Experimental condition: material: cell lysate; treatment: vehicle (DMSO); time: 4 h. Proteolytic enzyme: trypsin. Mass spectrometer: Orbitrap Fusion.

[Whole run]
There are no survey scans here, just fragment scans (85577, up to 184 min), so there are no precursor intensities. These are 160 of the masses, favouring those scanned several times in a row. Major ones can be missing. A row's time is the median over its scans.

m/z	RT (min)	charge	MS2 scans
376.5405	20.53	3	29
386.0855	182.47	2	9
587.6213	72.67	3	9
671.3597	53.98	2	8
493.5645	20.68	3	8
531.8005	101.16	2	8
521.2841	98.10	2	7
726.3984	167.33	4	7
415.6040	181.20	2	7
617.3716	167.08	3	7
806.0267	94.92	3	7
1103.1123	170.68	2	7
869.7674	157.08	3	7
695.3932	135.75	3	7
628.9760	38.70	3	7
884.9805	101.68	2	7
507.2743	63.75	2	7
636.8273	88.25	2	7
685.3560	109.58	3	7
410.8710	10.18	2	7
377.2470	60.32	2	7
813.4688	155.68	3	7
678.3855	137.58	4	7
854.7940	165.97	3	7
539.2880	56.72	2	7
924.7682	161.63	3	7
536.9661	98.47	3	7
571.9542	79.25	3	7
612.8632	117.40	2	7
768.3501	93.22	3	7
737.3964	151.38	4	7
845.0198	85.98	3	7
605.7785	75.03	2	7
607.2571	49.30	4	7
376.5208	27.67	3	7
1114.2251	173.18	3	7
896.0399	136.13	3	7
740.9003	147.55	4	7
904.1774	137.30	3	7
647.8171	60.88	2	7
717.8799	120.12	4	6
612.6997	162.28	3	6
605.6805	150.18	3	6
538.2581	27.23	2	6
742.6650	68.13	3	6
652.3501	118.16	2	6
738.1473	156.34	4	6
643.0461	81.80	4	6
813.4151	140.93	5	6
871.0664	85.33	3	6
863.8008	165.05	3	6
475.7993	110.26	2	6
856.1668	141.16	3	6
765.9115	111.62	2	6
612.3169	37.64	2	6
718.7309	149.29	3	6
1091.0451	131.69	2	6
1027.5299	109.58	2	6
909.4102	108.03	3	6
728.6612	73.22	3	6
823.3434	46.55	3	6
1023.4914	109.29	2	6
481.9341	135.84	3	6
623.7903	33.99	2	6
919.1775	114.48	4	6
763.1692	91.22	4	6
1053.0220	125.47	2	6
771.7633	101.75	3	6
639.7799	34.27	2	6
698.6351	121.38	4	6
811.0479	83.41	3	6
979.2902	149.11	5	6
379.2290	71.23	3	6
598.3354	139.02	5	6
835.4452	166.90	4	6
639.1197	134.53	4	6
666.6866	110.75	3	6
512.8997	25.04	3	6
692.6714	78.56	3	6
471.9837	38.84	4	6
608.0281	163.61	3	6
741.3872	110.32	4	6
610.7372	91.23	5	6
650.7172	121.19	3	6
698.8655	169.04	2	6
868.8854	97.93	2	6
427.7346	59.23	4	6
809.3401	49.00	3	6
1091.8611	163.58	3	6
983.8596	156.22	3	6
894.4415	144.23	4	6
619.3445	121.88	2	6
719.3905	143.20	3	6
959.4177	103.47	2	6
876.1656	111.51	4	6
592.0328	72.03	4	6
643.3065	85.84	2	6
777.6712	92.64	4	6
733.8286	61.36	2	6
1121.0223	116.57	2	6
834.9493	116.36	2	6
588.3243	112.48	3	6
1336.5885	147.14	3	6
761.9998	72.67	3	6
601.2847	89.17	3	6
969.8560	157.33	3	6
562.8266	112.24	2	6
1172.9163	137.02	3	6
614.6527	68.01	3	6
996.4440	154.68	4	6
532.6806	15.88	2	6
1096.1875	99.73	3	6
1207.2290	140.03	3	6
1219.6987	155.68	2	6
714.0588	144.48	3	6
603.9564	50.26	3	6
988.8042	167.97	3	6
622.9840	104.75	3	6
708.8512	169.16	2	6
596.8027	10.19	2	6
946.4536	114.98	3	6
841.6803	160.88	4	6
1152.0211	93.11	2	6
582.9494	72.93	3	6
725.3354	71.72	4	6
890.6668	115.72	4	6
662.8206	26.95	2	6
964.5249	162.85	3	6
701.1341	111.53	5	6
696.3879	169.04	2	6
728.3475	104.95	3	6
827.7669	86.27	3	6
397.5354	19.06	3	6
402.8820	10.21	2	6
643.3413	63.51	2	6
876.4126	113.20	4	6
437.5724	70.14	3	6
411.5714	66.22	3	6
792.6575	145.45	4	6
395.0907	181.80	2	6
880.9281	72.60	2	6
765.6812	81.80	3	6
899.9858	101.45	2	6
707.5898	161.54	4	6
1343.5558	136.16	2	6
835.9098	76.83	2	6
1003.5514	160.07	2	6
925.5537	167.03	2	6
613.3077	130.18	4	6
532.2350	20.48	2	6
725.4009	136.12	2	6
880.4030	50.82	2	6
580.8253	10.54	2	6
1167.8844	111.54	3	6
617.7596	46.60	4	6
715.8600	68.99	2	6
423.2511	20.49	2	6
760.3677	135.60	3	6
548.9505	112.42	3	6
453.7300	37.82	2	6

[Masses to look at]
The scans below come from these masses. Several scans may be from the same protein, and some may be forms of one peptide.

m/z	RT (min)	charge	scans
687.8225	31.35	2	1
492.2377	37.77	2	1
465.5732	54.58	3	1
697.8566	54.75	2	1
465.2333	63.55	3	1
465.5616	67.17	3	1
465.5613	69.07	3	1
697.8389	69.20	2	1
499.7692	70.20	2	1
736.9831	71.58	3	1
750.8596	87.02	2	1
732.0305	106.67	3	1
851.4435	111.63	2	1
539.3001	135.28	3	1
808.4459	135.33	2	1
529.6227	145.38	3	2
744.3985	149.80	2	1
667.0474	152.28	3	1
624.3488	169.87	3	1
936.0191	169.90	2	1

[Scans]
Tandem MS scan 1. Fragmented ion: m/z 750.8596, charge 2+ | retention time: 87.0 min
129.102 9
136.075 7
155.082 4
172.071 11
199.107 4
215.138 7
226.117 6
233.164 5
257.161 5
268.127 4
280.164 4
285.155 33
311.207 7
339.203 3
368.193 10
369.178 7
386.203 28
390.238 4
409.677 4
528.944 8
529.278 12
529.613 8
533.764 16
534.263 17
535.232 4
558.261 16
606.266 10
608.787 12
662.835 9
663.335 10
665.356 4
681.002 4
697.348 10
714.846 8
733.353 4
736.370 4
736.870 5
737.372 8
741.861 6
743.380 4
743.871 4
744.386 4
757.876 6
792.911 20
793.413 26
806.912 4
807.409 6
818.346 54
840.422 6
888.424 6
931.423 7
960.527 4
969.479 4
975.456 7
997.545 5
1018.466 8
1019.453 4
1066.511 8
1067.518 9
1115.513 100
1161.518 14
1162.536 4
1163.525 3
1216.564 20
Peptide candidates:
* NGLTPSLPDAAGC[+58.0055]AR	0.90
Protein: S-methylmethionine-dependent homocysteine/selenocysteine methylase (ABID13_004319, A0ABV2G3M3, Enterocloster citroniae)
Fragment matches:
129.102 9 ?
136.075 7 ?
155.082 4 ?
172.071 11 b2
199.107 4 TP internal
215.138 7 LT internal
226.117 6 ?
233.164 5 ?
257.161 5 a3
268.127 4 b3-NH3
280.164 4 ?
285.155 33 b3
311.207 7 ?
339.203 3 ?
368.193 10 b4-H2O
369.178 7 b4-NH3
386.203 28 b4
390.238 4 ?
409.677 4 y8 2+
528.944 8 ?
529.278 12 ?
529.613 8 ?
533.764 16 ?
534.263 17 ?
535.232 4 y5
558.261 16 y11 2+
606.266 10 y6
608.787 12 y12 2+
662.835 9 ?
663.335 10 ?
665.356 4 b7-H2O
681.002 4 ?
697.348 10 ?
714.846 8 ?
733.353 4 ?
736.370 4 ?
736.870 5 ?
737.372 8 ?
741.861 6 p-H2O 2+
743.380 4 ?
743.871 4 ?
744.386 4 ?
757.876 6 ?
792.911 20 ?
793.413 26 ?
806.912 4 ?
807.409 6 ?
818.346 54 y8
840.422 6 ?
888.424 6 ?
931.423 7 y9
960.527 4 ?
969.479 4 ?
975.456 7 ?
997.545 5 ?
1018.466 8 y10
1019.453 4 ?
1066.511 8 ?
1067.518 9 ?
1115.513 100 y11
1161.518 14 ?
1162.536 4 ?
1163.525 3 ?
1216.564 20 y12

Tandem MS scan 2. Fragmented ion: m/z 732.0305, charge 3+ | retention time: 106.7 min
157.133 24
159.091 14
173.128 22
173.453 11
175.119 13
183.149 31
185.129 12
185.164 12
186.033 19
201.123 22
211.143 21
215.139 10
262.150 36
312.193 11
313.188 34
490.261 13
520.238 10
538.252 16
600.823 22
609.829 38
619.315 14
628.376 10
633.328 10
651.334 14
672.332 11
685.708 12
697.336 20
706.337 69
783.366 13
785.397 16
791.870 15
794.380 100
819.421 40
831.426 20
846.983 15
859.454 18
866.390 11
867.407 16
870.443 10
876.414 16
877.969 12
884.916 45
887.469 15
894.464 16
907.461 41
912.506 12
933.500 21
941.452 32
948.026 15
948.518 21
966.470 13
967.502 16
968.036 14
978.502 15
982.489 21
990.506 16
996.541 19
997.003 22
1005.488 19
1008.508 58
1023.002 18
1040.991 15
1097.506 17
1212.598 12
Peptide candidates:
* IAQLWNENKDYLSEIDSR	0.99
Protein: Dihydroxyacetone kinase-like protein (ABID13_001641, A0ABV2FVG2, Enterocloster citroniae)
Fragment matches:
157.133 24 a2
159.091 14 imm(W)
173.128 22 ?
173.453 11 ?
175.119 13 y1
183.149 31 ?
185.129 12 b2
185.164 12 ?
186.033 19 ?
201.123 22 ?
211.143 21 ?
215.139 10 ?
262.150 36 y2
312.193 11 ?
313.188 34 b3
490.261 13 y4
520.238 10 ?
538.252 16 ?
600.823 22 ?
609.829 38 ?
619.315 14 y5
628.376 10 ?
633.328 10 ?
651.334 14 ?
672.332 11 ?
685.708 12 ?
697.336 20 ?
706.337 69 y6
783.366 13 y13-NH3 2+
785.397 16 ?
791.870 15 y13 2+
794.380 100 ?
819.421 40 y7
831.426 20 ?
846.983 15 ?
859.454 18 ?
866.390 11 ?
867.407 16 ?
870.443 10 ?
876.414 16 ?
877.969 12 ?
884.916 45 y14 2+
887.469 15 ?
894.464 16 ?
907.461 41 ?
912.506 12 ?
933.500 21 ?
941.452 32 y15 2+
948.026 15 ?
948.518 21 ?
966.470 13 ?
967.502 16 ?
968.036 14 ?
978.502 15 ?
982.489 21 y8
990.506 16 ?
996.541 19 ?
997.003 22 ?
1005.488 19 y16 2+
1008.508 58 ?
1023.002 18 ?
1040.991 15 y17 2+
1097.506 17 y9
1212.598 12 b10

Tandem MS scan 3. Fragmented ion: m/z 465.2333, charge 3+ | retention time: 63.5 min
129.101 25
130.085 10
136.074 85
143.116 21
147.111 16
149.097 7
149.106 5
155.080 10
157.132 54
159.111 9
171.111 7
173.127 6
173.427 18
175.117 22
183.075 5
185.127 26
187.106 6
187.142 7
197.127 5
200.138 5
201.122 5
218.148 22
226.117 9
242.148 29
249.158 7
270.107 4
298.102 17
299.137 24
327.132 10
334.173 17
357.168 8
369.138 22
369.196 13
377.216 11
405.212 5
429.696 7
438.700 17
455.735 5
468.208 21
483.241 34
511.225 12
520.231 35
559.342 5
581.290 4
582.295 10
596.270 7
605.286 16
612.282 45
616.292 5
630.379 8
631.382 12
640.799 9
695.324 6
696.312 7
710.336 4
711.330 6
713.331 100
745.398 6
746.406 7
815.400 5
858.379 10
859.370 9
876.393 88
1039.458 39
Peptide candidates:
* LAGLYYTENGHR	0.99
Protein: S-methylmethionine-dependent homocysteine/selenocysteine methylase (ABID13_004319, A0ABV2G3M3, Enterocloster citroniae)
Fragment matches:
129.101 25 ?
130.085 10 ?
136.074 85 imm(Y)
143.116 21 GL-CO internal
147.111 16 ?
149.097 7 ?
149.106 5 ?
155.080 10 ?
157.132 54 a2
159.111 9 ?
171.111 7 GL internal
173.127 6 ?
173.427 18 ?
175.117 22 y1
183.075 5 ?
185.127 26 b2
187.106 6 ?
187.142 7 ?
197.127 5 ?
200.138 5 ?
201.122 5 ?
218.148 22 ?
226.117 9 ?
242.148 29 b3
249.158 7 ?
270.107 4 ?
298.102 17 ?
299.137 24 YY-CO internal
327.132 10 YY internal
334.173 17 GLY internal
357.168 8 y6 2+
369.138 22 ?
369.196 13 y3
377.216 11 ?
405.212 5 AGLY internal
429.696 7 y7-H2O 2+
438.700 17 y7 2+
455.735 5 ?
468.208 21 ?
483.241 34 y4
511.225 12 y8-H2O 2+
520.231 35 y8 2+
559.342 5 ?
581.290 4 ?
582.295 10 ?
596.270 7 y10-H2O 2+
605.286 16 y10 2+
612.282 45 y5
616.292 5 ?
630.379 8 ?
631.382 12 ?
640.799 9 y11 2+
695.324 6 y6-H2O
696.312 7 y6-NH3
710.336 4 ?
711.330 6 ?
713.331 100 y6
745.398 6 ?
746.406 7 ?
815.400 5 ?
858.379 10 y7-H2O
859.370 9 y7-NH3
876.393 88 y7
1039.458 39 y8

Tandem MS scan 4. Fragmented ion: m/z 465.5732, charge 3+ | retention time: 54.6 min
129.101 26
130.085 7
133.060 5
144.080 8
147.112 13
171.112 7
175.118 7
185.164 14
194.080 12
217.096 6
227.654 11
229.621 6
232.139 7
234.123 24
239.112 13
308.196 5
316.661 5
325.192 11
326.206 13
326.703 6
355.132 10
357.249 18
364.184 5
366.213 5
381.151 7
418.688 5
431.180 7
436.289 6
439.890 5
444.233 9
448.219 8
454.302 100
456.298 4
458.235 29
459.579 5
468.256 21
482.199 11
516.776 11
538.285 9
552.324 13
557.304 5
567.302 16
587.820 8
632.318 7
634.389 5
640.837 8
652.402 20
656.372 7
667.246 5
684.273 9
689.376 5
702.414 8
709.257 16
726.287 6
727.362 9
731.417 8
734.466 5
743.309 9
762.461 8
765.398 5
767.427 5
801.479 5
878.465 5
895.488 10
Peptide candidates:
* NFTHQDPTPPLK	0.99
Protein: S-methylmethionine-dependent homocysteine/selenocysteine methylase (ABID13_004319, A0ABV2G3M3, Enterocloster citroniae)
Fragment matches:
129.101 26 y1-H2O
130.085 7 y1-NH3
133.060 5 ?
144.080 8 ?
147.112 13 y1
171.112 7 ?
175.118 7 ?
185.164 14 ?
194.080 12 ?
217.096 6 ?
227.654 11 y4 2+
229.621 6 ?
232.139 7 ?
234.123 24 a2
239.112 13 TH internal
308.196 5 PPL internal
316.661 5 ?
325.192 11 ?
326.206 13 ?
326.703 6 y6 2+
355.132 10 ?
357.249 18 y3
364.184 5 ?
366.213 5 ?
381.151 7 HQD internal
418.688 5 ?
431.180 7 ?
436.289 6 y4-H2O
439.890 5 ?
444.233 9 ?
448.219 8 ?
454.302 100 y4
456.298 4 ?
458.235 29 ?
459.579 5 ?
468.256 21 ?
482.199 11 THQD internal
516.776 11 y9 2+
538.285 9 ?
552.324 13 ?
557.304 5 ?
567.302 16 y10 2+
587.820 8 ?
632.318 7 y11-NH3 2+
634.389 5 y6-H2O
640.837 8 y11 2+
652.402 20 y6
656.372 7 ?
667.246 5 ?
684.273 9 ?
689.376 5 ?
702.414 8 ?
709.257 16 ?
726.287 6 b6-NH3
727.362 9 ?
731.417 8 ?
734.466 5 ?
743.309 9 b6
762.461 8 ?
765.398 5 ?
767.427 5 y7
801.479 5 ?
878.465 5 y8-NH3
895.488 10 y8

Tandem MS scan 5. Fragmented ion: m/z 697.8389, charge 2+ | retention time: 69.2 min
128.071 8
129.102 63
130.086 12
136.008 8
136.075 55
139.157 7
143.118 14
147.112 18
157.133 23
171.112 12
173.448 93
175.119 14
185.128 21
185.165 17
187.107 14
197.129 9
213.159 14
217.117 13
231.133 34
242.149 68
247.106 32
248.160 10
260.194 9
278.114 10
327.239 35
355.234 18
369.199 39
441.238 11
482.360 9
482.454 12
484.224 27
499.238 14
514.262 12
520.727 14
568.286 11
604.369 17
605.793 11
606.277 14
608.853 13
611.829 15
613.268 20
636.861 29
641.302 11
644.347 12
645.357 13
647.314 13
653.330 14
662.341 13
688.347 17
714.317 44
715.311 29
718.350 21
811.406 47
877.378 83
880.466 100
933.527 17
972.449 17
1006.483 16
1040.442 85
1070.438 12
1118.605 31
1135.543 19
Peptide candidates:
* LAGLYYTEDGHR	0.99
Protein: S-methylmethionine-dependent homocysteine/selenocysteine methylase (ABID13_004319, A0ABV2G3M3, Enterocloster citroniae) (or a close relative)
Fragment matches:
128.071 8 ?
129.102 63 ?
130.086 12 ?
136.008 8 ?
136.075 55 imm(Y)
139.157 7 ?
143.118 14 ?
147.112 18 ?
157.133 23 a2
171.112 12 ?
173.448 93 ?
175.119 14 y1
185.128 21 b2
185.165 17 ?
187.107 14 ?
197.129 9 ?
213.159 14 ?
217.117 13 ?
231.133 34 ?
242.149 68 b3
247.106 32 ?
248.160 10 ?
260.194 9 ?
278.114 10 ?
327.239 35 a4
355.234 18 b4
369.199 39 y3
441.238 11 ?
482.360 9 ?
482.454 12 ?
484.224 27 y4
499.238 14 ?
514.262 12 ?
520.727 14 y8 2+
568.286 11 ?
604.369 17 ?
605.793 11 ?
606.277 14 ?
608.853 13 ?
611.829 15 ?
613.268 20 y5
636.861 29 ?
641.302 11 y11 2+
644.347 12 ?
645.357 13 ?
647.314 13 ?
653.330 14 ?
662.341 13 ?
688.347 17 ?
714.317 44 y6
715.311 29 ?
718.350 21 ?
811.406 47 ?
877.378 83 y7
880.466 100 ?
933.527 17 ?
972.449 17 ?
1006.483 16 ?
1040.442 85 y8
1070.438 12 ?
1118.605 31 ?
1135.543 19 ?

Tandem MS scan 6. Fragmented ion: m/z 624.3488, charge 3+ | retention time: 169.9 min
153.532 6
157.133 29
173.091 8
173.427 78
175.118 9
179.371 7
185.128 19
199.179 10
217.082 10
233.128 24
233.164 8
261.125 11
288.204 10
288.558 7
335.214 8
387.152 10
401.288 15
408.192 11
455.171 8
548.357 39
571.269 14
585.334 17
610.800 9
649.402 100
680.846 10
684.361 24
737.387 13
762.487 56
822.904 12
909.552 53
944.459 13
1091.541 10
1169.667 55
Peptide candidates:
* ALSETSIPYFITFLIR	0.99
Protein: S-methylmethionine-dependent homocysteine/selenocysteine methylase (ABID13_004319, A0ABV2G3M3, Enterocloster citroniae)
Fragment matches:
153.532 6 ?
157.133 29 a2
173.091 8 ?
173.427 78 ?
175.118 9 y1
179.371 7 ?
185.128 19 b2
199.179 10 ?
217.082 10 SE internal
233.128 24 PY-CO internal
233.164 8 ?
261.125 11 PY internal
288.204 10 y2
288.558 7 ?
335.214 8 ?
387.152 10 ?
401.288 15 y3
408.192 11 PYF internal
455.171 8 ?
548.357 39 y4
571.269 14 b6-H2O
585.334 17 y9 2+
610.800 9 ?
649.402 100 y5
680.846 10 ?
684.361 24 b7-H2O
737.387 13 ?
762.487 56 y6
822.904 12 ?
909.552 53 y7
944.459 13 b9-H2O
1091.541 10 b10-H2O
1169.667 55 y9

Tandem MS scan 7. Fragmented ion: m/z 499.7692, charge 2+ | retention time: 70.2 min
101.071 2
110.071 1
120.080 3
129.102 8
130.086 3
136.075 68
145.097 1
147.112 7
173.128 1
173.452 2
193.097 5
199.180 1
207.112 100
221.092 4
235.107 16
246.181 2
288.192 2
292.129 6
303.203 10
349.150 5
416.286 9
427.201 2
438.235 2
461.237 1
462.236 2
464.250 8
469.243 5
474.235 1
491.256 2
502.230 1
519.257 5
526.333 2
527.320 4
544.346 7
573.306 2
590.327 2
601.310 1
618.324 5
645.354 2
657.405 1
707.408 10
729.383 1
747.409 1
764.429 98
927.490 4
Peptide candidates:
* AYGYQLGVK	0.99
Protein: Thymidylate synthase (thyA, A0A3E2VQN5, Enterocloster citroniae)
Fragment matches:
101.071 2 imm(Q)
110.071 1 ?
120.080 3 ?
129.102 8 y1-H2O
130.086 3 y1-NH3
136.075 68 imm(Y)
145.097 1 ?
147.112 7 y1
173.128 1 ?
173.452 2 ?
193.097 5 YG-CO internal
199.180 1 ?
207.112 100 a2
221.092 4 YG internal
235.107 16 b2
246.181 2 y2
288.192 2 ?
292.129 6 b3
303.203 10 y3
349.150 5 GYQ internal
416.286 9 y4
427.201 2 ?
438.235 2 ?
461.237 1 ?
462.236 2 GYQL internal
464.250 8 y8 2+
469.243 5 ?
474.235 1 ?
491.256 2 p-NH3 2+
502.230 1 ?
519.257 5 ?
526.333 2 ?
527.320 4 y5-NH3
544.346 7 y5
573.306 2 ?
590.327 2 ?
601.310 1 ?
618.324 5 ?
645.354 2 ?
657.405 1 ?
707.408 10 y6
729.383 1 ?
747.409 1 y7-NH3
764.429 98 y7
927.490 4 y8

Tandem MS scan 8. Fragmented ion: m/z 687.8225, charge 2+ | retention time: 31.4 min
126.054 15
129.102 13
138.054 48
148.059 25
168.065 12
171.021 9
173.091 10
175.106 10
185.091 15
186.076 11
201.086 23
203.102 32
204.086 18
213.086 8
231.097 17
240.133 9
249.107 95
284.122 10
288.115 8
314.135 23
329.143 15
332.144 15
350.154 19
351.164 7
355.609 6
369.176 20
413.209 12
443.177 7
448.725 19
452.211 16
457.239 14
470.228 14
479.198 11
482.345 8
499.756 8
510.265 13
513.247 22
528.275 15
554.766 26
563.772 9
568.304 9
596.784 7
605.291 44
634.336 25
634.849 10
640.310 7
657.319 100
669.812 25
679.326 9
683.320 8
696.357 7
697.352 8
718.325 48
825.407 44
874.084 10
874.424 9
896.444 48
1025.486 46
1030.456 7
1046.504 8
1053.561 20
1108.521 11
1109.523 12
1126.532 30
Peptide candidates:
* AEQKAEPAAETTE	0.99
Protein: S-methylmethionine-dependent homocysteine/selenocysteine methylase (ABID13_004319, A0ABV2G3M3, Enterocloster citroniae)
Fragment matches:
126.054 15 ?
129.102 13 ?
138.054 48 ?
148.059 25 y1
168.065 12 ?
171.021 9 ?
173.091 10 a2
175.106 10 TT-CO internal
185.091 15 TT-H2O internal
186.076 11 ?
201.086 23 b2
203.102 32 TT internal
204.086 18 ?
213.086 8 ?
231.097 17 y2-H2O
240.133 9 PAA internal
249.107 95 y2
284.122 10 ?
288.115 8 ?
314.135 23 ?
329.143 15 b3
332.144 15 y3-H2O
350.154 19 y3
351.164 7 ?
355.609 6 ?
369.176 20 b7-NH3 2+
413.209 12 b8 2+
443.177 7 ?
448.725 19 b9 2+
452.211 16 ?
457.239 14 b4
470.228 14 ?
479.198 11 y4
482.345 8 ?
499.756 8 ?
510.265 13 b5-H2O
513.247 22 b10 2+
528.275 15 b5
554.766 26 b11-H2O 2+
563.772 9 b11 2+
568.304 9 ?
596.784 7 ?
605.291 44 b12-H2O 2+
634.336 25 ?
634.849 10 ?
640.310 7 ?
657.319 100 b6
669.812 25 ?
679.326 9 ?
683.320 8 ?
696.357 7 ?
697.352 8 ?
718.325 48 y7
825.407 44 b8
874.084 10 ?
874.424 9 ?
896.444 48 b9
1025.486 46 b10
1030.456 7 ?
1046.504 8 y10
1053.561 20 ?
1108.521 11 b11-H2O
1109.523 12 b11-H2O 13C
1126.532 30 b11

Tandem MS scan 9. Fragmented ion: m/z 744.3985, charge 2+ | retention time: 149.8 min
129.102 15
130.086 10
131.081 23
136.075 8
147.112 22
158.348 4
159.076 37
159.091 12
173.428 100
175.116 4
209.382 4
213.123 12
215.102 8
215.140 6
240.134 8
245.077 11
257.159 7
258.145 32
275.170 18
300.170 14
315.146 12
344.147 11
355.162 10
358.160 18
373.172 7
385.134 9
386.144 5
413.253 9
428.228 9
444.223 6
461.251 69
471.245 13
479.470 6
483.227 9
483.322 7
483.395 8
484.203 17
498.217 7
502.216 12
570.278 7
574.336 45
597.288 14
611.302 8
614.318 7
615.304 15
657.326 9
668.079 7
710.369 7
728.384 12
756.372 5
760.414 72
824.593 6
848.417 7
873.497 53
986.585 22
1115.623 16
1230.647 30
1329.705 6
Peptide candidates:
* SAVDELLWIWQK	0.99
Protein: Thymidylate synthase (thyA, A0A3E2VQN5, Enterocloster citroniae)
Fragment matches:
129.102 15 y1-H2O
130.086 10 y1-NH3
131.081 23 a2
136.075 8 ?
147.112 22 y1
158.348 4 ?
159.076 37 b2
159.091 12 imm(W)
173.428 100 ?
175.116 4 ?
209.382 4 ?
213.123 12 ?
215.102 8 VD internal
215.140 6 ?
240.134 8 b3-H2O
245.077 11 DE internal
257.159 7 y2-H2O
258.145 32 b3
275.170 18 y2
300.170 14 LW internal
315.146 12 WQ internal
344.147 11 VDE internal
355.162 10 b4-H2O
358.160 18 DEL internal
373.172 7 b4
385.134 9 ?
386.144 5 ?
413.253 9 LLW internal
428.228 9 IWQ internal
444.223 6 y3-NH3
461.251 69 y3
471.245 13 DELL internal
479.470 6 ?
483.227 9 ?
483.322 7 ?
483.395 8 ?
484.203 17 b5-H2O
498.217 7 ?
502.216 12 b5
570.278 7 ?
574.336 45 y4
597.288 14 b6-H2O
611.302 8 ?
614.318 7 ?
615.304 15 b6
657.326 9 ?
668.079 7 ?
710.369 7 b7-H2O
728.384 12 b7
756.372 5 ?
760.414 72 y5
824.593 6 ?
848.417 7 ?
873.497 53 y6
986.585 22 y7
1115.623 16 y8
1230.647 30 y9
1329.705 6 y10

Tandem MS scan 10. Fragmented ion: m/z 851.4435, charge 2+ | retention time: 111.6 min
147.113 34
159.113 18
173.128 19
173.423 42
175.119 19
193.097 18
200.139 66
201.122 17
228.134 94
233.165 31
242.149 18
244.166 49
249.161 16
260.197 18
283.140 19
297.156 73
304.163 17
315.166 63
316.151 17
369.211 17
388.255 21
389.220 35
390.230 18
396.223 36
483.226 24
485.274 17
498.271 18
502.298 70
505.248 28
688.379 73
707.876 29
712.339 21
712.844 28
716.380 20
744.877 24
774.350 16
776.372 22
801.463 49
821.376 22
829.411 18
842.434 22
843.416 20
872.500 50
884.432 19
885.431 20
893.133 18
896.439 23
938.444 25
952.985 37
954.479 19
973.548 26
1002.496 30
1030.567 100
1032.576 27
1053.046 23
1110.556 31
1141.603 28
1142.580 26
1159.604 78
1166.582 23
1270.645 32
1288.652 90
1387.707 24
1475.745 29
Peptide candidates:
* INSVEEGTALWNQIK	0.99
Protein: MazG family protein (ABID13_002183, A0A3E2V3F2, Enterocloster citroniae)
Fragment matches:
147.113 34 y1
159.113 18 ?
173.128 19 ?
173.423 42 ?
175.119 19 ?
193.097 18 ?
200.139 66 a2
201.122 17 ?
228.134 94 b2
233.165 31 ?
242.149 18 QI internal
244.166 49 ?
249.161 16 ?
260.197 18 y2
283.140 19 ?
297.156 73 b3-H2O
304.163 17 ?
315.166 63 b3
316.151 17 SVE internal
369.211 17 ?
388.255 21 y3
389.220 35 ?
390.230 18 ?
396.223 36 b4-H2O
483.226 24 ?
485.274 17 y4-NH3
498.271 18 ?
502.298 70 y4
505.248 28 ?
688.379 73 y5
707.876 29 ?
712.339 21 ?
712.844 28 ?
716.380 20 ?
744.877 24 ?
774.350 16 ?
776.372 22 ?
801.463 49 y6
821.376 22 ?
829.411 18 ?
842.434 22 p-H2O 2+
843.416 20 ?
872.500 50 y7
884.432 19 ?
885.431 20 ?
893.133 18 ?
896.439 23 ?
938.444 25 ?
952.985 37 ?
954.479 19 ?
973.548 26 y8
1002.496 30 ?
1030.567 100 y9
1032.576 27 ?
1053.046 23 ?
1110.556 31 ?
1141.603 28 y10-H2O
1142.580 26 y10-NH3
1159.604 78 y10
1166.582 23 ?
1270.645 32 y11-H2O
1288.652 90 y11
1387.707 24 y12
1475.745 29 ?

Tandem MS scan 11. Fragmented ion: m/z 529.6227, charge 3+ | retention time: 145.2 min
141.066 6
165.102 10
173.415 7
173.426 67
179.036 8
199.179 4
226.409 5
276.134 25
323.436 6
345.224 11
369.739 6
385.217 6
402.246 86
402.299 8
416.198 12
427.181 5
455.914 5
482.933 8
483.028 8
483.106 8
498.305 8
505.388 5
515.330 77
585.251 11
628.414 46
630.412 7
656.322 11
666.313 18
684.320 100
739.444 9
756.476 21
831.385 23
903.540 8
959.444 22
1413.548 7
Peptide candidates: not identified

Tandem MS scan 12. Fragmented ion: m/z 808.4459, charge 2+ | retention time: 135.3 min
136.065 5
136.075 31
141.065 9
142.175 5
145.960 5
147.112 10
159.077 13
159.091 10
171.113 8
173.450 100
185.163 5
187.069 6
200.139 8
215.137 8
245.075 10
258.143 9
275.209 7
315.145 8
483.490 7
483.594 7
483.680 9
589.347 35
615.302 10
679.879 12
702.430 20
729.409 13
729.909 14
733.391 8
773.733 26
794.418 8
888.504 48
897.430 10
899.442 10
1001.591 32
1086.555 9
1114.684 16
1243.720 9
Relative to scan 9, this peptide measures about 128.09 Da heavier. The peaks in common include scan 9's b2, b3, b6 and y1. Shifted by that mass: scan 9's y3 to 589.347 (y4 here), y4 to 702.430 (y5 here), y5 to 888.504 (y6 here), y6 to 1001.591 (y7 here), y7 to 1114.684 (y8 here).
Peptide candidates:
* SAVDELLWIWQKK	0.99
Protein: Thymidylate synthase (thyA, A0A3E2VQN5, Enterocloster citroniae)
Fragment matches:
136.065 5 ?
136.075 31 ?
141.065 9 b2-H2O
142.175 5 ?
145.960 5 ?
147.112 10 y1
159.077 13 b2
159.091 10 imm(W)
171.113 8 AV internal
173.450 100 ?
185.163 5 ?
187.069 6 ?
200.139 8 ?
215.137 8 ?
245.075 10 DE internal
258.143 9 b3
275.209 7 y2
315.145 8 WQ internal
483.490 7 ?
483.594 7 ?
483.680 9 ?
589.347 35 y4
615.302 10 b6
679.879 12 y10 2+
702.430 20 y5
729.409 13 y11 2+
729.909 14 y11 2+ 13C
733.391 8 ?
773.733 26 ?
794.418 8 ?
888.504 48 y6
897.430 10 ?
899.442 10 ?
1001.591 32 y7
1086.555 9 ?
1114.684 16 y8
1243.720 9 y9

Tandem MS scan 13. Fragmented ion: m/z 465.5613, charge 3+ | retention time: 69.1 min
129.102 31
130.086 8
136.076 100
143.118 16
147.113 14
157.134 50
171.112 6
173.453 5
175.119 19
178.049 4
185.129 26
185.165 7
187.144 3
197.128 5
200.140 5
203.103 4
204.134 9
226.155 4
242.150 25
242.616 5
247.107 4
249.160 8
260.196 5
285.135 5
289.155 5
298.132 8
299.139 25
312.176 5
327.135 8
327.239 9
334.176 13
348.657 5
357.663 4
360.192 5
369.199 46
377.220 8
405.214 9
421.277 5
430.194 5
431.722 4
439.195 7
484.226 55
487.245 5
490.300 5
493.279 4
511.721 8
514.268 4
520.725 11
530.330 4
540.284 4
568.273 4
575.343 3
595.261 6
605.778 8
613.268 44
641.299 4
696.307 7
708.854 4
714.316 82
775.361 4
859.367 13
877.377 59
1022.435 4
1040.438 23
Same neutral mass as scan 5, at another charge and at about the same time. The peaks in common include scan 5's y3, y4, y5, y6, y7, y8, y8 2+ and y11 2+.
Peptide candidates:
* LAGLYYTEDGHR	0.99
Protein: S-methylmethionine-dependent homocysteine/selenocysteine methylase (ABID13_004319, A0ABV2G3M3, Enterocloster citroniae) (or a close relative)
Fragment matches:
129.102 31 ?
130.086 8 ?
136.076 100 imm(Y)
143.118 16 GL-CO internal
147.113 14 ?
157.134 50 a2
171.112 6 GL internal
173.453 5 ?
175.119 19 y1
178.049 4 ?
185.129 26 b2
185.165 7 ?
187.144 3 ?
197.128 5 ?
200.140 5 ?
203.103 4 ?
204.134 9 ?
226.155 4 ?
242.150 25 b3
242.616 5 y4 2+
247.107 4 ?
249.160 8 ?
260.196 5 ?
285.135 5 ?
289.155 5 ?
298.132 8 y5-H2O 2+
299.139 25 YY-CO internal
312.176 5 y2
327.135 8 YY internal
327.239 9 ?
334.176 13 GLY internal
348.657 5 y6-H2O 2+
357.663 4 y6 2+
360.192 5 ?
369.199 46 y3
377.220 8 ?
405.214 9 AGLY internal
421.277 5 ?
430.194 5 ?
431.722 4 ?
439.195 7 y7 2+
484.226 55 y4
487.245 5 ?
490.300 5 ?
493.279 4 ?
511.721 8 y8-H2O 2+
514.268 4 ?
520.725 11 y8 2+
530.330 4 ?
540.284 4 ?
568.273 4 ?
575.343 3 ?
595.261 6 y5-H2O
605.778 8 y10 2+
613.268 44 y5
641.299 4 y11 2+
696.307 7 y6-H2O
708.854 4 ?
714.316 82 y6
775.361 4 ?
859.367 13 y7-H2O
877.377 59 y7
1022.435 4 y8-H2O
1040.438 23 y8

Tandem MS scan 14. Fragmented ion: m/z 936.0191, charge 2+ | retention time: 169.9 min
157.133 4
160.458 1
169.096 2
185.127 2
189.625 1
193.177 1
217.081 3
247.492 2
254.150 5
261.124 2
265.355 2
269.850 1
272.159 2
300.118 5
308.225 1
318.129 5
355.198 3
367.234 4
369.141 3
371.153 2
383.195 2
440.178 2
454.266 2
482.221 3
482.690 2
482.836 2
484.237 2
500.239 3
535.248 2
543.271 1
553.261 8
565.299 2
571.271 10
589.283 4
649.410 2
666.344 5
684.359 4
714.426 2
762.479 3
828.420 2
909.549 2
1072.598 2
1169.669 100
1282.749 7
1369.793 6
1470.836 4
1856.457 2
The same neutral mass as scan 6, in a different charge state and at about the same time. Shared peaks include that scan's b2, y5, y6, y7 and y9.
Peptide candidates:
* ALSETSIPYFITFLIR	0.99
Protein: S-methylmethionine-dependent homocysteine/selenocysteine methylase (ABID13_004319, A0ABV2G3M3, Enterocloster citroniae)
Fragment matches:
157.133 4 a2
160.458 1 ?
169.096 2 ?
185.127 2 b2
189.625 1 ?
193.177 1 ?
217.081 3 SE internal
247.492 2 ?
254.150 5 b3-H2O
261.124 2 PY internal
265.355 2 ?
269.850 1 ?
272.159 2 b3
300.118 5 SET-H2O internal
308.225 1 ?
318.129 5 SET internal
355.198 3 ?
367.234 4 ?
369.141 3 ?
371.153 2 ?
383.195 2 b4-H2O
440.178 2 ?
454.266 2 ?
482.221 3 ?
482.690 2 ?
482.836 2 ?
484.237 2 b5-H2O
500.239 3 ?
535.248 2 ?
543.271 1 ?
553.261 8 ?
565.299 2 ?
571.271 10 b6-H2O
589.283 4 b6
649.410 2 y5
666.344 5 ?
684.359 4 b7-H2O
714.426 2 ?
762.479 3 y6
828.420 2 ?
909.549 2 y7
1072.598 2 y8
1169.669 100 y9
1282.749 7 y10
1369.793 6 y11
1470.836 4 y12
1856.457 2 ?

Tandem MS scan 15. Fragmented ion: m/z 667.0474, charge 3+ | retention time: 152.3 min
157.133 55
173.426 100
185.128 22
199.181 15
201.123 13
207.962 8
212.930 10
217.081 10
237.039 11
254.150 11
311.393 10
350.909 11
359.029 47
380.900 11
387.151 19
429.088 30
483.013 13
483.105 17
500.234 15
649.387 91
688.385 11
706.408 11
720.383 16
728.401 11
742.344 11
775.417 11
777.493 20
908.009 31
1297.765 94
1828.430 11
Compared with scan 6, this peptide measures about 128.10 Da heavier. Shared peaks include scan 6's b2. Shifted by that mass, divided by the ion's charge: that scan's y5 to 777.493 (y6 here), y9 to 1297.765 (y10 here), y9 2+ to 649.387 (y10 2+ here).
Peptide candidates:
* ALSETSIPYFITFLIRK	0.60
* other	0.40
Protein: S-methylmethionine-dependent homocysteine/selenocysteine methylase (ABID13_004319, A0ABV2G3M3, Enterocloster citroniae), if the peptide is right
Fragment matches:
157.133 55 a2
173.426 100 ?
185.128 22 b2
199.181 15 ?
201.123 13 LS internal
207.962 8 ?
212.930 10 ?
217.081 10 SE internal
237.039 11 ?
254.150 11 b3-H2O
311.393 10 ?
350.909 11 ?
359.029 47 ?
380.900 11 ?
387.151 19 ?
429.088 30 ?
483.013 13 ?
483.105 17 ?
500.234 15 ?
649.387 91 y10 2+
688.385 11 ?
706.408 11 ?
720.383 16 ?
728.401 11 ?
742.344 11 ?
775.417 11 ?
777.493 20 y6
908.009 31 y15 2+
1297.765 94 y10
1828.430 11 ?

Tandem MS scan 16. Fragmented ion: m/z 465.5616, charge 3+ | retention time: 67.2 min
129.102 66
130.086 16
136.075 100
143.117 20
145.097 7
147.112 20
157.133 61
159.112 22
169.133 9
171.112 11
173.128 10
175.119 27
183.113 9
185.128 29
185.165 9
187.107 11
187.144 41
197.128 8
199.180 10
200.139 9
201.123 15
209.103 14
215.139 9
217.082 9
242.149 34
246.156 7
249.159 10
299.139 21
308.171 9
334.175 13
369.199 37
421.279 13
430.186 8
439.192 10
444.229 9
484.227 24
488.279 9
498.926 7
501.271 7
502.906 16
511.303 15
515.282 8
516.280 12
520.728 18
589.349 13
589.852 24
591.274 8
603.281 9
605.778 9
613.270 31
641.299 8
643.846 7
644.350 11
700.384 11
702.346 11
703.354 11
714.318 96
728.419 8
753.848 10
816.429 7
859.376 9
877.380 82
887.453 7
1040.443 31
Same neutral mass as scan 5, at another charge, but 2 min earlier. Shared peaks include that scan's y3, y4, y5, y6, y7, y8, y8 2+ and y11 2+.
Peptide candidates:
* LAGLYYTEDGHR	0.99
Protein: S-methylmethionine-dependent homocysteine/selenocysteine methylase (ABID13_004319, A0ABV2G3M3, Enterocloster citroniae) (or a close relative)
Fragment matches:
129.102 66 ?
130.086 16 ?
136.075 100 imm(Y)
143.117 20 GL-CO internal
145.097 7 ?
147.112 20 ?
157.133 61 a2
159.112 22 ?
169.133 9 ?
171.112 11 GL internal
173.128 10 ?
175.119 27 y1
183.113 9 ?
185.128 29 b2
185.165 9 ?
187.107 11 ?
187.144 41 ?
197.128 8 ?
199.180 10 ?
200.139 9 ?
201.123 15 ?
209.103 14 ?
215.139 9 ?
217.082 9 ?
242.149 34 b3
246.156 7 ?
249.159 10 ?
299.139 21 ?
308.171 9 ?
334.175 13 GLY internal
369.199 37 y3
421.279 13 ?
430.186 8 y7-H2O 2+
439.192 10 y7 2+
444.229 9 ?
484.227 24 y4
488.279 9 ?
498.926 7 ?
501.271 7 ?
502.906 16 ?
511.303 15 ?
515.282 8 ?
516.280 12 ?
520.728 18 y8 2+
589.349 13 ?
589.852 24 ?
591.274 8 ?
603.281 9 ?
605.778 9 y10 2+
613.270 31 y5
641.299 8 y11 2+
643.846 7 ?
644.350 11 ?
700.384 11 ?
702.346 11 ?
703.354 11 ?
714.318 96 y6
728.419 8 ?
753.848 10 ?
816.429 7 ?
859.376 9 y7-H2O
877.380 82 y7
887.453 7 ?
1040.443 31 y8

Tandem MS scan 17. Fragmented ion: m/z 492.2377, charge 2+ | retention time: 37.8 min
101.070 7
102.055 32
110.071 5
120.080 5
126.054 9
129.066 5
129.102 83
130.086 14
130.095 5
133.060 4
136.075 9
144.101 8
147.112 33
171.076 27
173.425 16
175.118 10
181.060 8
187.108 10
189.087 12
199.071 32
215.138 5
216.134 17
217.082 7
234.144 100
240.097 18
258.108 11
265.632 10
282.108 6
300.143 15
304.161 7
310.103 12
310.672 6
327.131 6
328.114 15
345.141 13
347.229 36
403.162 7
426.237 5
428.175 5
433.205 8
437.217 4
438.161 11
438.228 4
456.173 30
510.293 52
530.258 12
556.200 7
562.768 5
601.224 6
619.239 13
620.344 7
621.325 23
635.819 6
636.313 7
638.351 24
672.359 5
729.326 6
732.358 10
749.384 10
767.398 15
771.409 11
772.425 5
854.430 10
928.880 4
Peptide candidates:
* ESEQYISK	0.99
Protein: Dihydroxyacetone kinase-like protein (ABID13_001641, A0ABV2FVG2, Enterocloster citroniae)
Fragment matches:
101.070 7 imm(Q)
102.055 32 a1
110.071 5 ?
120.080 5 ?
126.054 9 ?
129.066 5 ?
129.102 83 y1-H2O
130.086 14 y1-NH3
130.095 5 ?
133.060 4 ?
136.075 9 imm(Y)
144.101 8 ?
147.112 33 y1
171.076 27 ?
173.425 16 ?
175.118 10 ?
181.060 8 ?
187.108 10 ?
189.087 12 a2
199.071 32 b2-H2O
215.138 5 ?
216.134 17 y2-H2O
217.082 7 b2
234.144 100 y2
240.097 18 EQ-H2O internal
258.108 11 EQ internal
265.632 10 ?
282.108 6 ?
300.143 15 ?
304.161 7 ?
310.103 12 ?
310.672 6 y5-H2O 2+
327.131 6 SEQ-H2O internal
328.114 15 b3-H2O
345.141 13 SEQ internal
347.229 36 y3
403.162 7 ?
426.237 5 ?
428.175 5 ?
433.205 8 ?
437.217 4 ?
438.161 11 ?
438.228 4 ?
456.173 30 b4-H2O
510.293 52 y4
530.258 12 ?
556.200 7 ?
562.768 5 ?
601.224 6 ?
619.239 13 b5-H2O
620.344 7 y5-H2O
621.325 23 y5-NH3
635.819 6 ?
636.313 7 ?
638.351 24 y5
672.359 5 ?
729.326 6 ?
732.358 10 ?
749.384 10 y6-H2O
767.398 15 y6
771.409 11 ?
772.425 5 ?
854.430 10 y7
928.880 4 ?

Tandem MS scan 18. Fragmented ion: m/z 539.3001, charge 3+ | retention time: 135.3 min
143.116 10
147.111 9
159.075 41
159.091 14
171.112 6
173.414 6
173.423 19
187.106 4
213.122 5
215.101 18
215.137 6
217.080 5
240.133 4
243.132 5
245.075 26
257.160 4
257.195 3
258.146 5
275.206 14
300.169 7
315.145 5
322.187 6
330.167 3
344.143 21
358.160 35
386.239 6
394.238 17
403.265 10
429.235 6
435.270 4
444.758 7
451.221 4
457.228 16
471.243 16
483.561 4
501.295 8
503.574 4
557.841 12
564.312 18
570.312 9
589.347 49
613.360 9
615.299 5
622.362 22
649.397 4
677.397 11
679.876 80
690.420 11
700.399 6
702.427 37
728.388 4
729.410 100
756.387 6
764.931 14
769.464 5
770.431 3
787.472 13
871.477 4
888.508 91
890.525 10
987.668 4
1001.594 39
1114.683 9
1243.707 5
The same neutral mass as scan 12, at another charge and at about the same time. The peaks in common include that scan's y4, y5, y6, y7, y8, y9, y10 2+ and y11 2+.
Peptide candidates:
* SAVDELLWIWQKK	0.99
Protein: Thymidylate synthase (thyA, A0A3E2VQN5, Enterocloster citroniae)
Fragment matches:
143.116 10 AV-CO internal
147.111 9 y1
159.075 41 b2
159.091 14 imm(W)
171.112 6 AV internal
173.414 6 ?
173.423 19 ?
187.106 4 VD-CO internal
213.122 5 ?
215.101 18 VD internal
215.137 6 EL-CO internal
217.080 5 DE-CO internal
240.133 4 b3-H2O
243.132 5 EL internal
245.075 26 DE internal
257.160 4 QK internal
257.195 3 y2-H2O
258.146 5 b3
275.206 14 y2
300.169 7 LW internal
315.145 5 WQ internal
322.187 6 ?
330.167 3 ?
344.143 21 VDE internal
358.160 35 DEL internal
386.239 6 y3-NH3
394.238 17 ?
403.265 10 y3
429.235 6 ?
435.270 4 ?
444.758 7 y6 2+
451.221 4 ?
457.228 16 VDEL internal
471.243 16 DELL internal
483.561 4 ?
501.295 8 y7 2+
503.574 4 ?
557.841 12 y8 2+
564.312 18 ?
570.312 9 ?
589.347 49 y4
613.360 9 y9-H2O 2+
615.299 5 b6
622.362 22 y9 2+
649.397 4 ?
677.397 11 ?
679.876 80 y10 2+
690.420 11 ?
700.399 6 ?
702.427 37 y5
728.388 4 b7
729.410 100 y11 2+
756.387 6 ?
764.931 14 y12 2+
769.464 5 ?
770.431 3 ?
787.472 13 ?
871.477 4 y6-NH3
888.508 91 y6
890.525 10 ?
987.668 4 ?
1001.594 39 y7
1114.683 9 y8
1243.707 5 y9

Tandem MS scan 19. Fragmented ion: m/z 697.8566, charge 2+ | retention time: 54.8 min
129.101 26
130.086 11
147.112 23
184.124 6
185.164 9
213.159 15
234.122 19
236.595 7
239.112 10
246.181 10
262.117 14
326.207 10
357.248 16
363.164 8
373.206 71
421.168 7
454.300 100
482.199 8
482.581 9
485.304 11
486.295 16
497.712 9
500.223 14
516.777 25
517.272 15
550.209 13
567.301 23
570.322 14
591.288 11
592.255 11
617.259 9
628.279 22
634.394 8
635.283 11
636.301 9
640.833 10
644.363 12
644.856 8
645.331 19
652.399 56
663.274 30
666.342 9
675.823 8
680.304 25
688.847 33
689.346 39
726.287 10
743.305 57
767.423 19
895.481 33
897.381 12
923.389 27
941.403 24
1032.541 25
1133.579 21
The same neutral mass as scan 4, at another charge and at about the same time. The peaks in common include that scan's y3, y4, y6, y7, y8, y9 2+, y10 2+ and y11 2+.
Peptide candidates:
* NFTHQDPTPPLK	0.99
Protein: S-methylmethionine-dependent homocysteine/selenocysteine methylase (ABID13_004319, A0ABV2G3M3, Enterocloster citroniae)
Fragment matches:
129.101 26 y1-H2O
130.086 11 y1-NH3
147.112 23 y1
184.124 6 ?
185.164 9 ?
213.159 15 ?
234.122 19 a2
236.595 7 ?
239.112 10 TH internal
246.181 10 ?
262.117 14 b2
326.207 10 ?
357.248 16 y3
363.164 8 b3
373.206 71 ?
421.168 7 ?
454.300 100 y4
482.199 8 THQD internal
482.581 9 ?
485.304 11 ?
486.295 16 ?
497.712 9 ?
500.223 14 b4
516.777 25 y9 2+
517.272 15 ?
550.209 13 ?
567.301 23 y10 2+
570.322 14 ?
591.288 11 ?
592.255 11 ?
617.259 9 ?
628.279 22 b5
634.394 8 y6-H2O
635.283 11 ?
636.301 9 ?
640.833 10 y11 2+
644.363 12 ?
644.856 8 ?
645.331 19 ?
652.399 56 y6
663.274 30 ?
666.342 9 ?
675.823 8 ?
680.304 25 ?
688.847 33 p-H2O 2+
689.346 39 p-NH3 2+
726.287 10 b6-NH3
743.305 57 b6
767.423 19 y7
895.481 33 y8
897.381 12 ?
923.389 27 b8-H2O
941.403 24 b8
1032.541 25 y9
1133.579 21 y10

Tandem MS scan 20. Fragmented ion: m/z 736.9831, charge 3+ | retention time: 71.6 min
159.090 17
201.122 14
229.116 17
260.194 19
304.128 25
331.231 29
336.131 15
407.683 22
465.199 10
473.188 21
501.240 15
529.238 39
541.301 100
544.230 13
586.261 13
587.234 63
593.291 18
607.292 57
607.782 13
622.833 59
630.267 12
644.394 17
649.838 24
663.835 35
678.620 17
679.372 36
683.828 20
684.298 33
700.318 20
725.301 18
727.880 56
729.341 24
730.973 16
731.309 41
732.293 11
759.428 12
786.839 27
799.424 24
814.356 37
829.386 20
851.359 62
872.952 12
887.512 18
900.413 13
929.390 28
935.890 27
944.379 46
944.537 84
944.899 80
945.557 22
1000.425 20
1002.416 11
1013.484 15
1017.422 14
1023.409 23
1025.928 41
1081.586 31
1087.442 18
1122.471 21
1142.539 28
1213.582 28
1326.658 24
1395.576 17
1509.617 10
Peptide candidates:
* GTYWEDRDVSADNLNHC[+58.0055]R	0.90
Protein: S-methylmethionine-dependent homocysteine/selenocysteine methylase (ABID13_004319, A0ABV2G3M3, Enterocloster citroniae)
Fragment matches:
159.090 17 imm(W)
201.122 14 ?
229.116 17 ?
260.194 19 ?
304.128 25 b3-H2O
331.231 29 ?
336.131 15 y2
407.683 22 y6 2+
465.199 10 y7 2+
473.188 21 y3
501.240 15 ?
529.238 39 ?
541.301 100 ?
544.230 13 y9 2+
586.261 13 ?
587.234 63 y4
593.291 18 ?
607.292 57 ?
607.782 13 ?
622.833 59 ?
630.267 12 ?
644.394 17 ?
649.838 24 ?
663.835 35 ?
678.620 17 ?
679.372 36 ?
683.828 20 ?
684.298 33 ?
700.318 20 y5
725.301 18 ?
727.880 56 ?
729.341 24 y12 2+
730.973 16 p-H2O 3+
731.309 41 p-NH3 3+
732.293 11 ?
759.428 12 ?
786.839 27 y13 2+
799.424 24 ?
814.356 37 y6
829.386 20 ?
851.359 62 y14 2+
872.952 12 ?
887.512 18 ?
900.413 13 ?
929.390 28 y7
935.890 27 y15-NH3 2+
944.379 46 ?
944.537 84 ?
944.899 80 ?
945.557 22 ?
1000.425 20 y8
1002.416 11 ?
1013.484 15 ?
1017.422 14 y16-NH3 2+
1023.409 23 b8
1025.928 41 y16 2+
1081.586 31 ?
1087.442 18 y9
1122.471 21 b9
1142.539 28 ?
1213.582 28 ?
1326.658 24 ?
1395.576 17 b12
1509.617 10 b13
Apparently also in the isolation window: DLYHGKDALEALK [z=2] - b2 = 229.116; y2 = 260.194; y3 = 331.231; b4 = 529.238; b5 = 586.261; y6 = 644.394; y8 = 887.512; b8 = 900.413; y9 = 944.537; b10 = 1142.539; b11 = 1213.582; b12 = 1326.658

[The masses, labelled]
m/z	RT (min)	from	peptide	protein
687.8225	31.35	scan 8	AEQKAEPAAETTE	S-methylmethionine-dependent homocysteine/selenocysteine methylase (A0ABV2G3M3)
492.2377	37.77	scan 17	ESEQYISK	Dihydroxyacetone kinase-like protein (A0ABV2FVG2)
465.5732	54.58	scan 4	NFTHQDPTPPLK	S-methylmethionine-dependent homocysteine/selenocysteine methylase (A0ABV2G3M3)
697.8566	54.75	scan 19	NFTHQDPTPPLK	S-methylmethionine-dependent homocysteine/selenocysteine methylase (A0ABV2G3M3)
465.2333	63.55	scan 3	LAGLYYTENGHR	S-methylmethionine-dependent homocysteine/selenocysteine methylase (A0ABV2G3M3)
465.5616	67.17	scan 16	LAGLYYTEDGHR	S-methylmethionine-dependent homocysteine/selenocysteine methylase (A0ABV2G3M3) (or a close relative)
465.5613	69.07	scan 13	LAGLYYTEDGHR	S-methylmethionine-dependent homocysteine/selenocysteine methylase (A0ABV2G3M3) (or a close relative)
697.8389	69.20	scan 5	LAGLYYTEDGHR	S-methylmethionine-dependent homocysteine/selenocysteine methylase (A0ABV2G3M3) (or a close relative)
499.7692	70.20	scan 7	AYGYQLGVK	thyA
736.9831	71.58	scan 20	GTYWEDRDVSADNLNHC[+58.0055]R	S-methylmethionine-dependent homocysteine/selenocysteine methylase (A0ABV2G3M3)
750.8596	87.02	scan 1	NGLTPSLPDAAGC[+58.0055]AR	S-methylmethionine-dependent homocysteine/selenocysteine methylase (A0ABV2G3M3)
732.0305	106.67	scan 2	IAQLWNENKDYLSEIDSR	Dihydroxyacetone kinase-like protein (A0ABV2FVG2)
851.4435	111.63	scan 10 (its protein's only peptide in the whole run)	INSVEEGTALWNQIK	MazG family protein (A0A3E2V3F2) (rests on one peptide)
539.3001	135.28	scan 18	SAVDELLWIWQKK	thyA
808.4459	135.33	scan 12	SAVDELLWIWQKK	thyA
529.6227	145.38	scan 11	not assigned	-
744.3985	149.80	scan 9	SAVDELLWIWQK	thyA
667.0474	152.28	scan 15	ALSETSIPYFITFLIRK (uncertain)	S-methylmethionine-dependent homocysteine/selenocysteine methylase (A0ABV2G3M3), if the peptide is right
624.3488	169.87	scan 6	ALSETSIPYFITFLIR	S-methylmethionine-dependent homocysteine/selenocysteine methylase (A0ABV2G3M3)
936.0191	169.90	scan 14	ALSETSIPYFITFLIR	S-methylmethionine-dependent homocysteine/selenocysteine methylase (A0ABV2G3M3)

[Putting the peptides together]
- Scans 1, 3, 4, 5, 6, 8, 13, 14, 16, 19 and 20: 7 peptides of S-methylmethionine-dependent homocysteine/selenocysteine methylase (ABID13_004319, A0ABV2G3M3, Enterocloster citroniae). These scans cover residues 33-56, 92-109, 167-197 and 331-343 of its 343 residues. 1 of the peptides could also come from a close relative. Scan 15 may belong here too.
- Scans 2 and 17: 2 peptides of Dihydroxyacetone kinase-like protein (ABID13_001641, A0ABV2FVG2, Enterocloster citroniae). These scans cover residues 15-32 and 165-172 of its 206 residues.
- Scans 7, 9, 12 and 18: 3 peptides of Thymidylate synthase (thyA, A0A3E2VQN5, Enterocloster citroniae). These scans cover residues 67-79 and 104-112 of its 276 residues.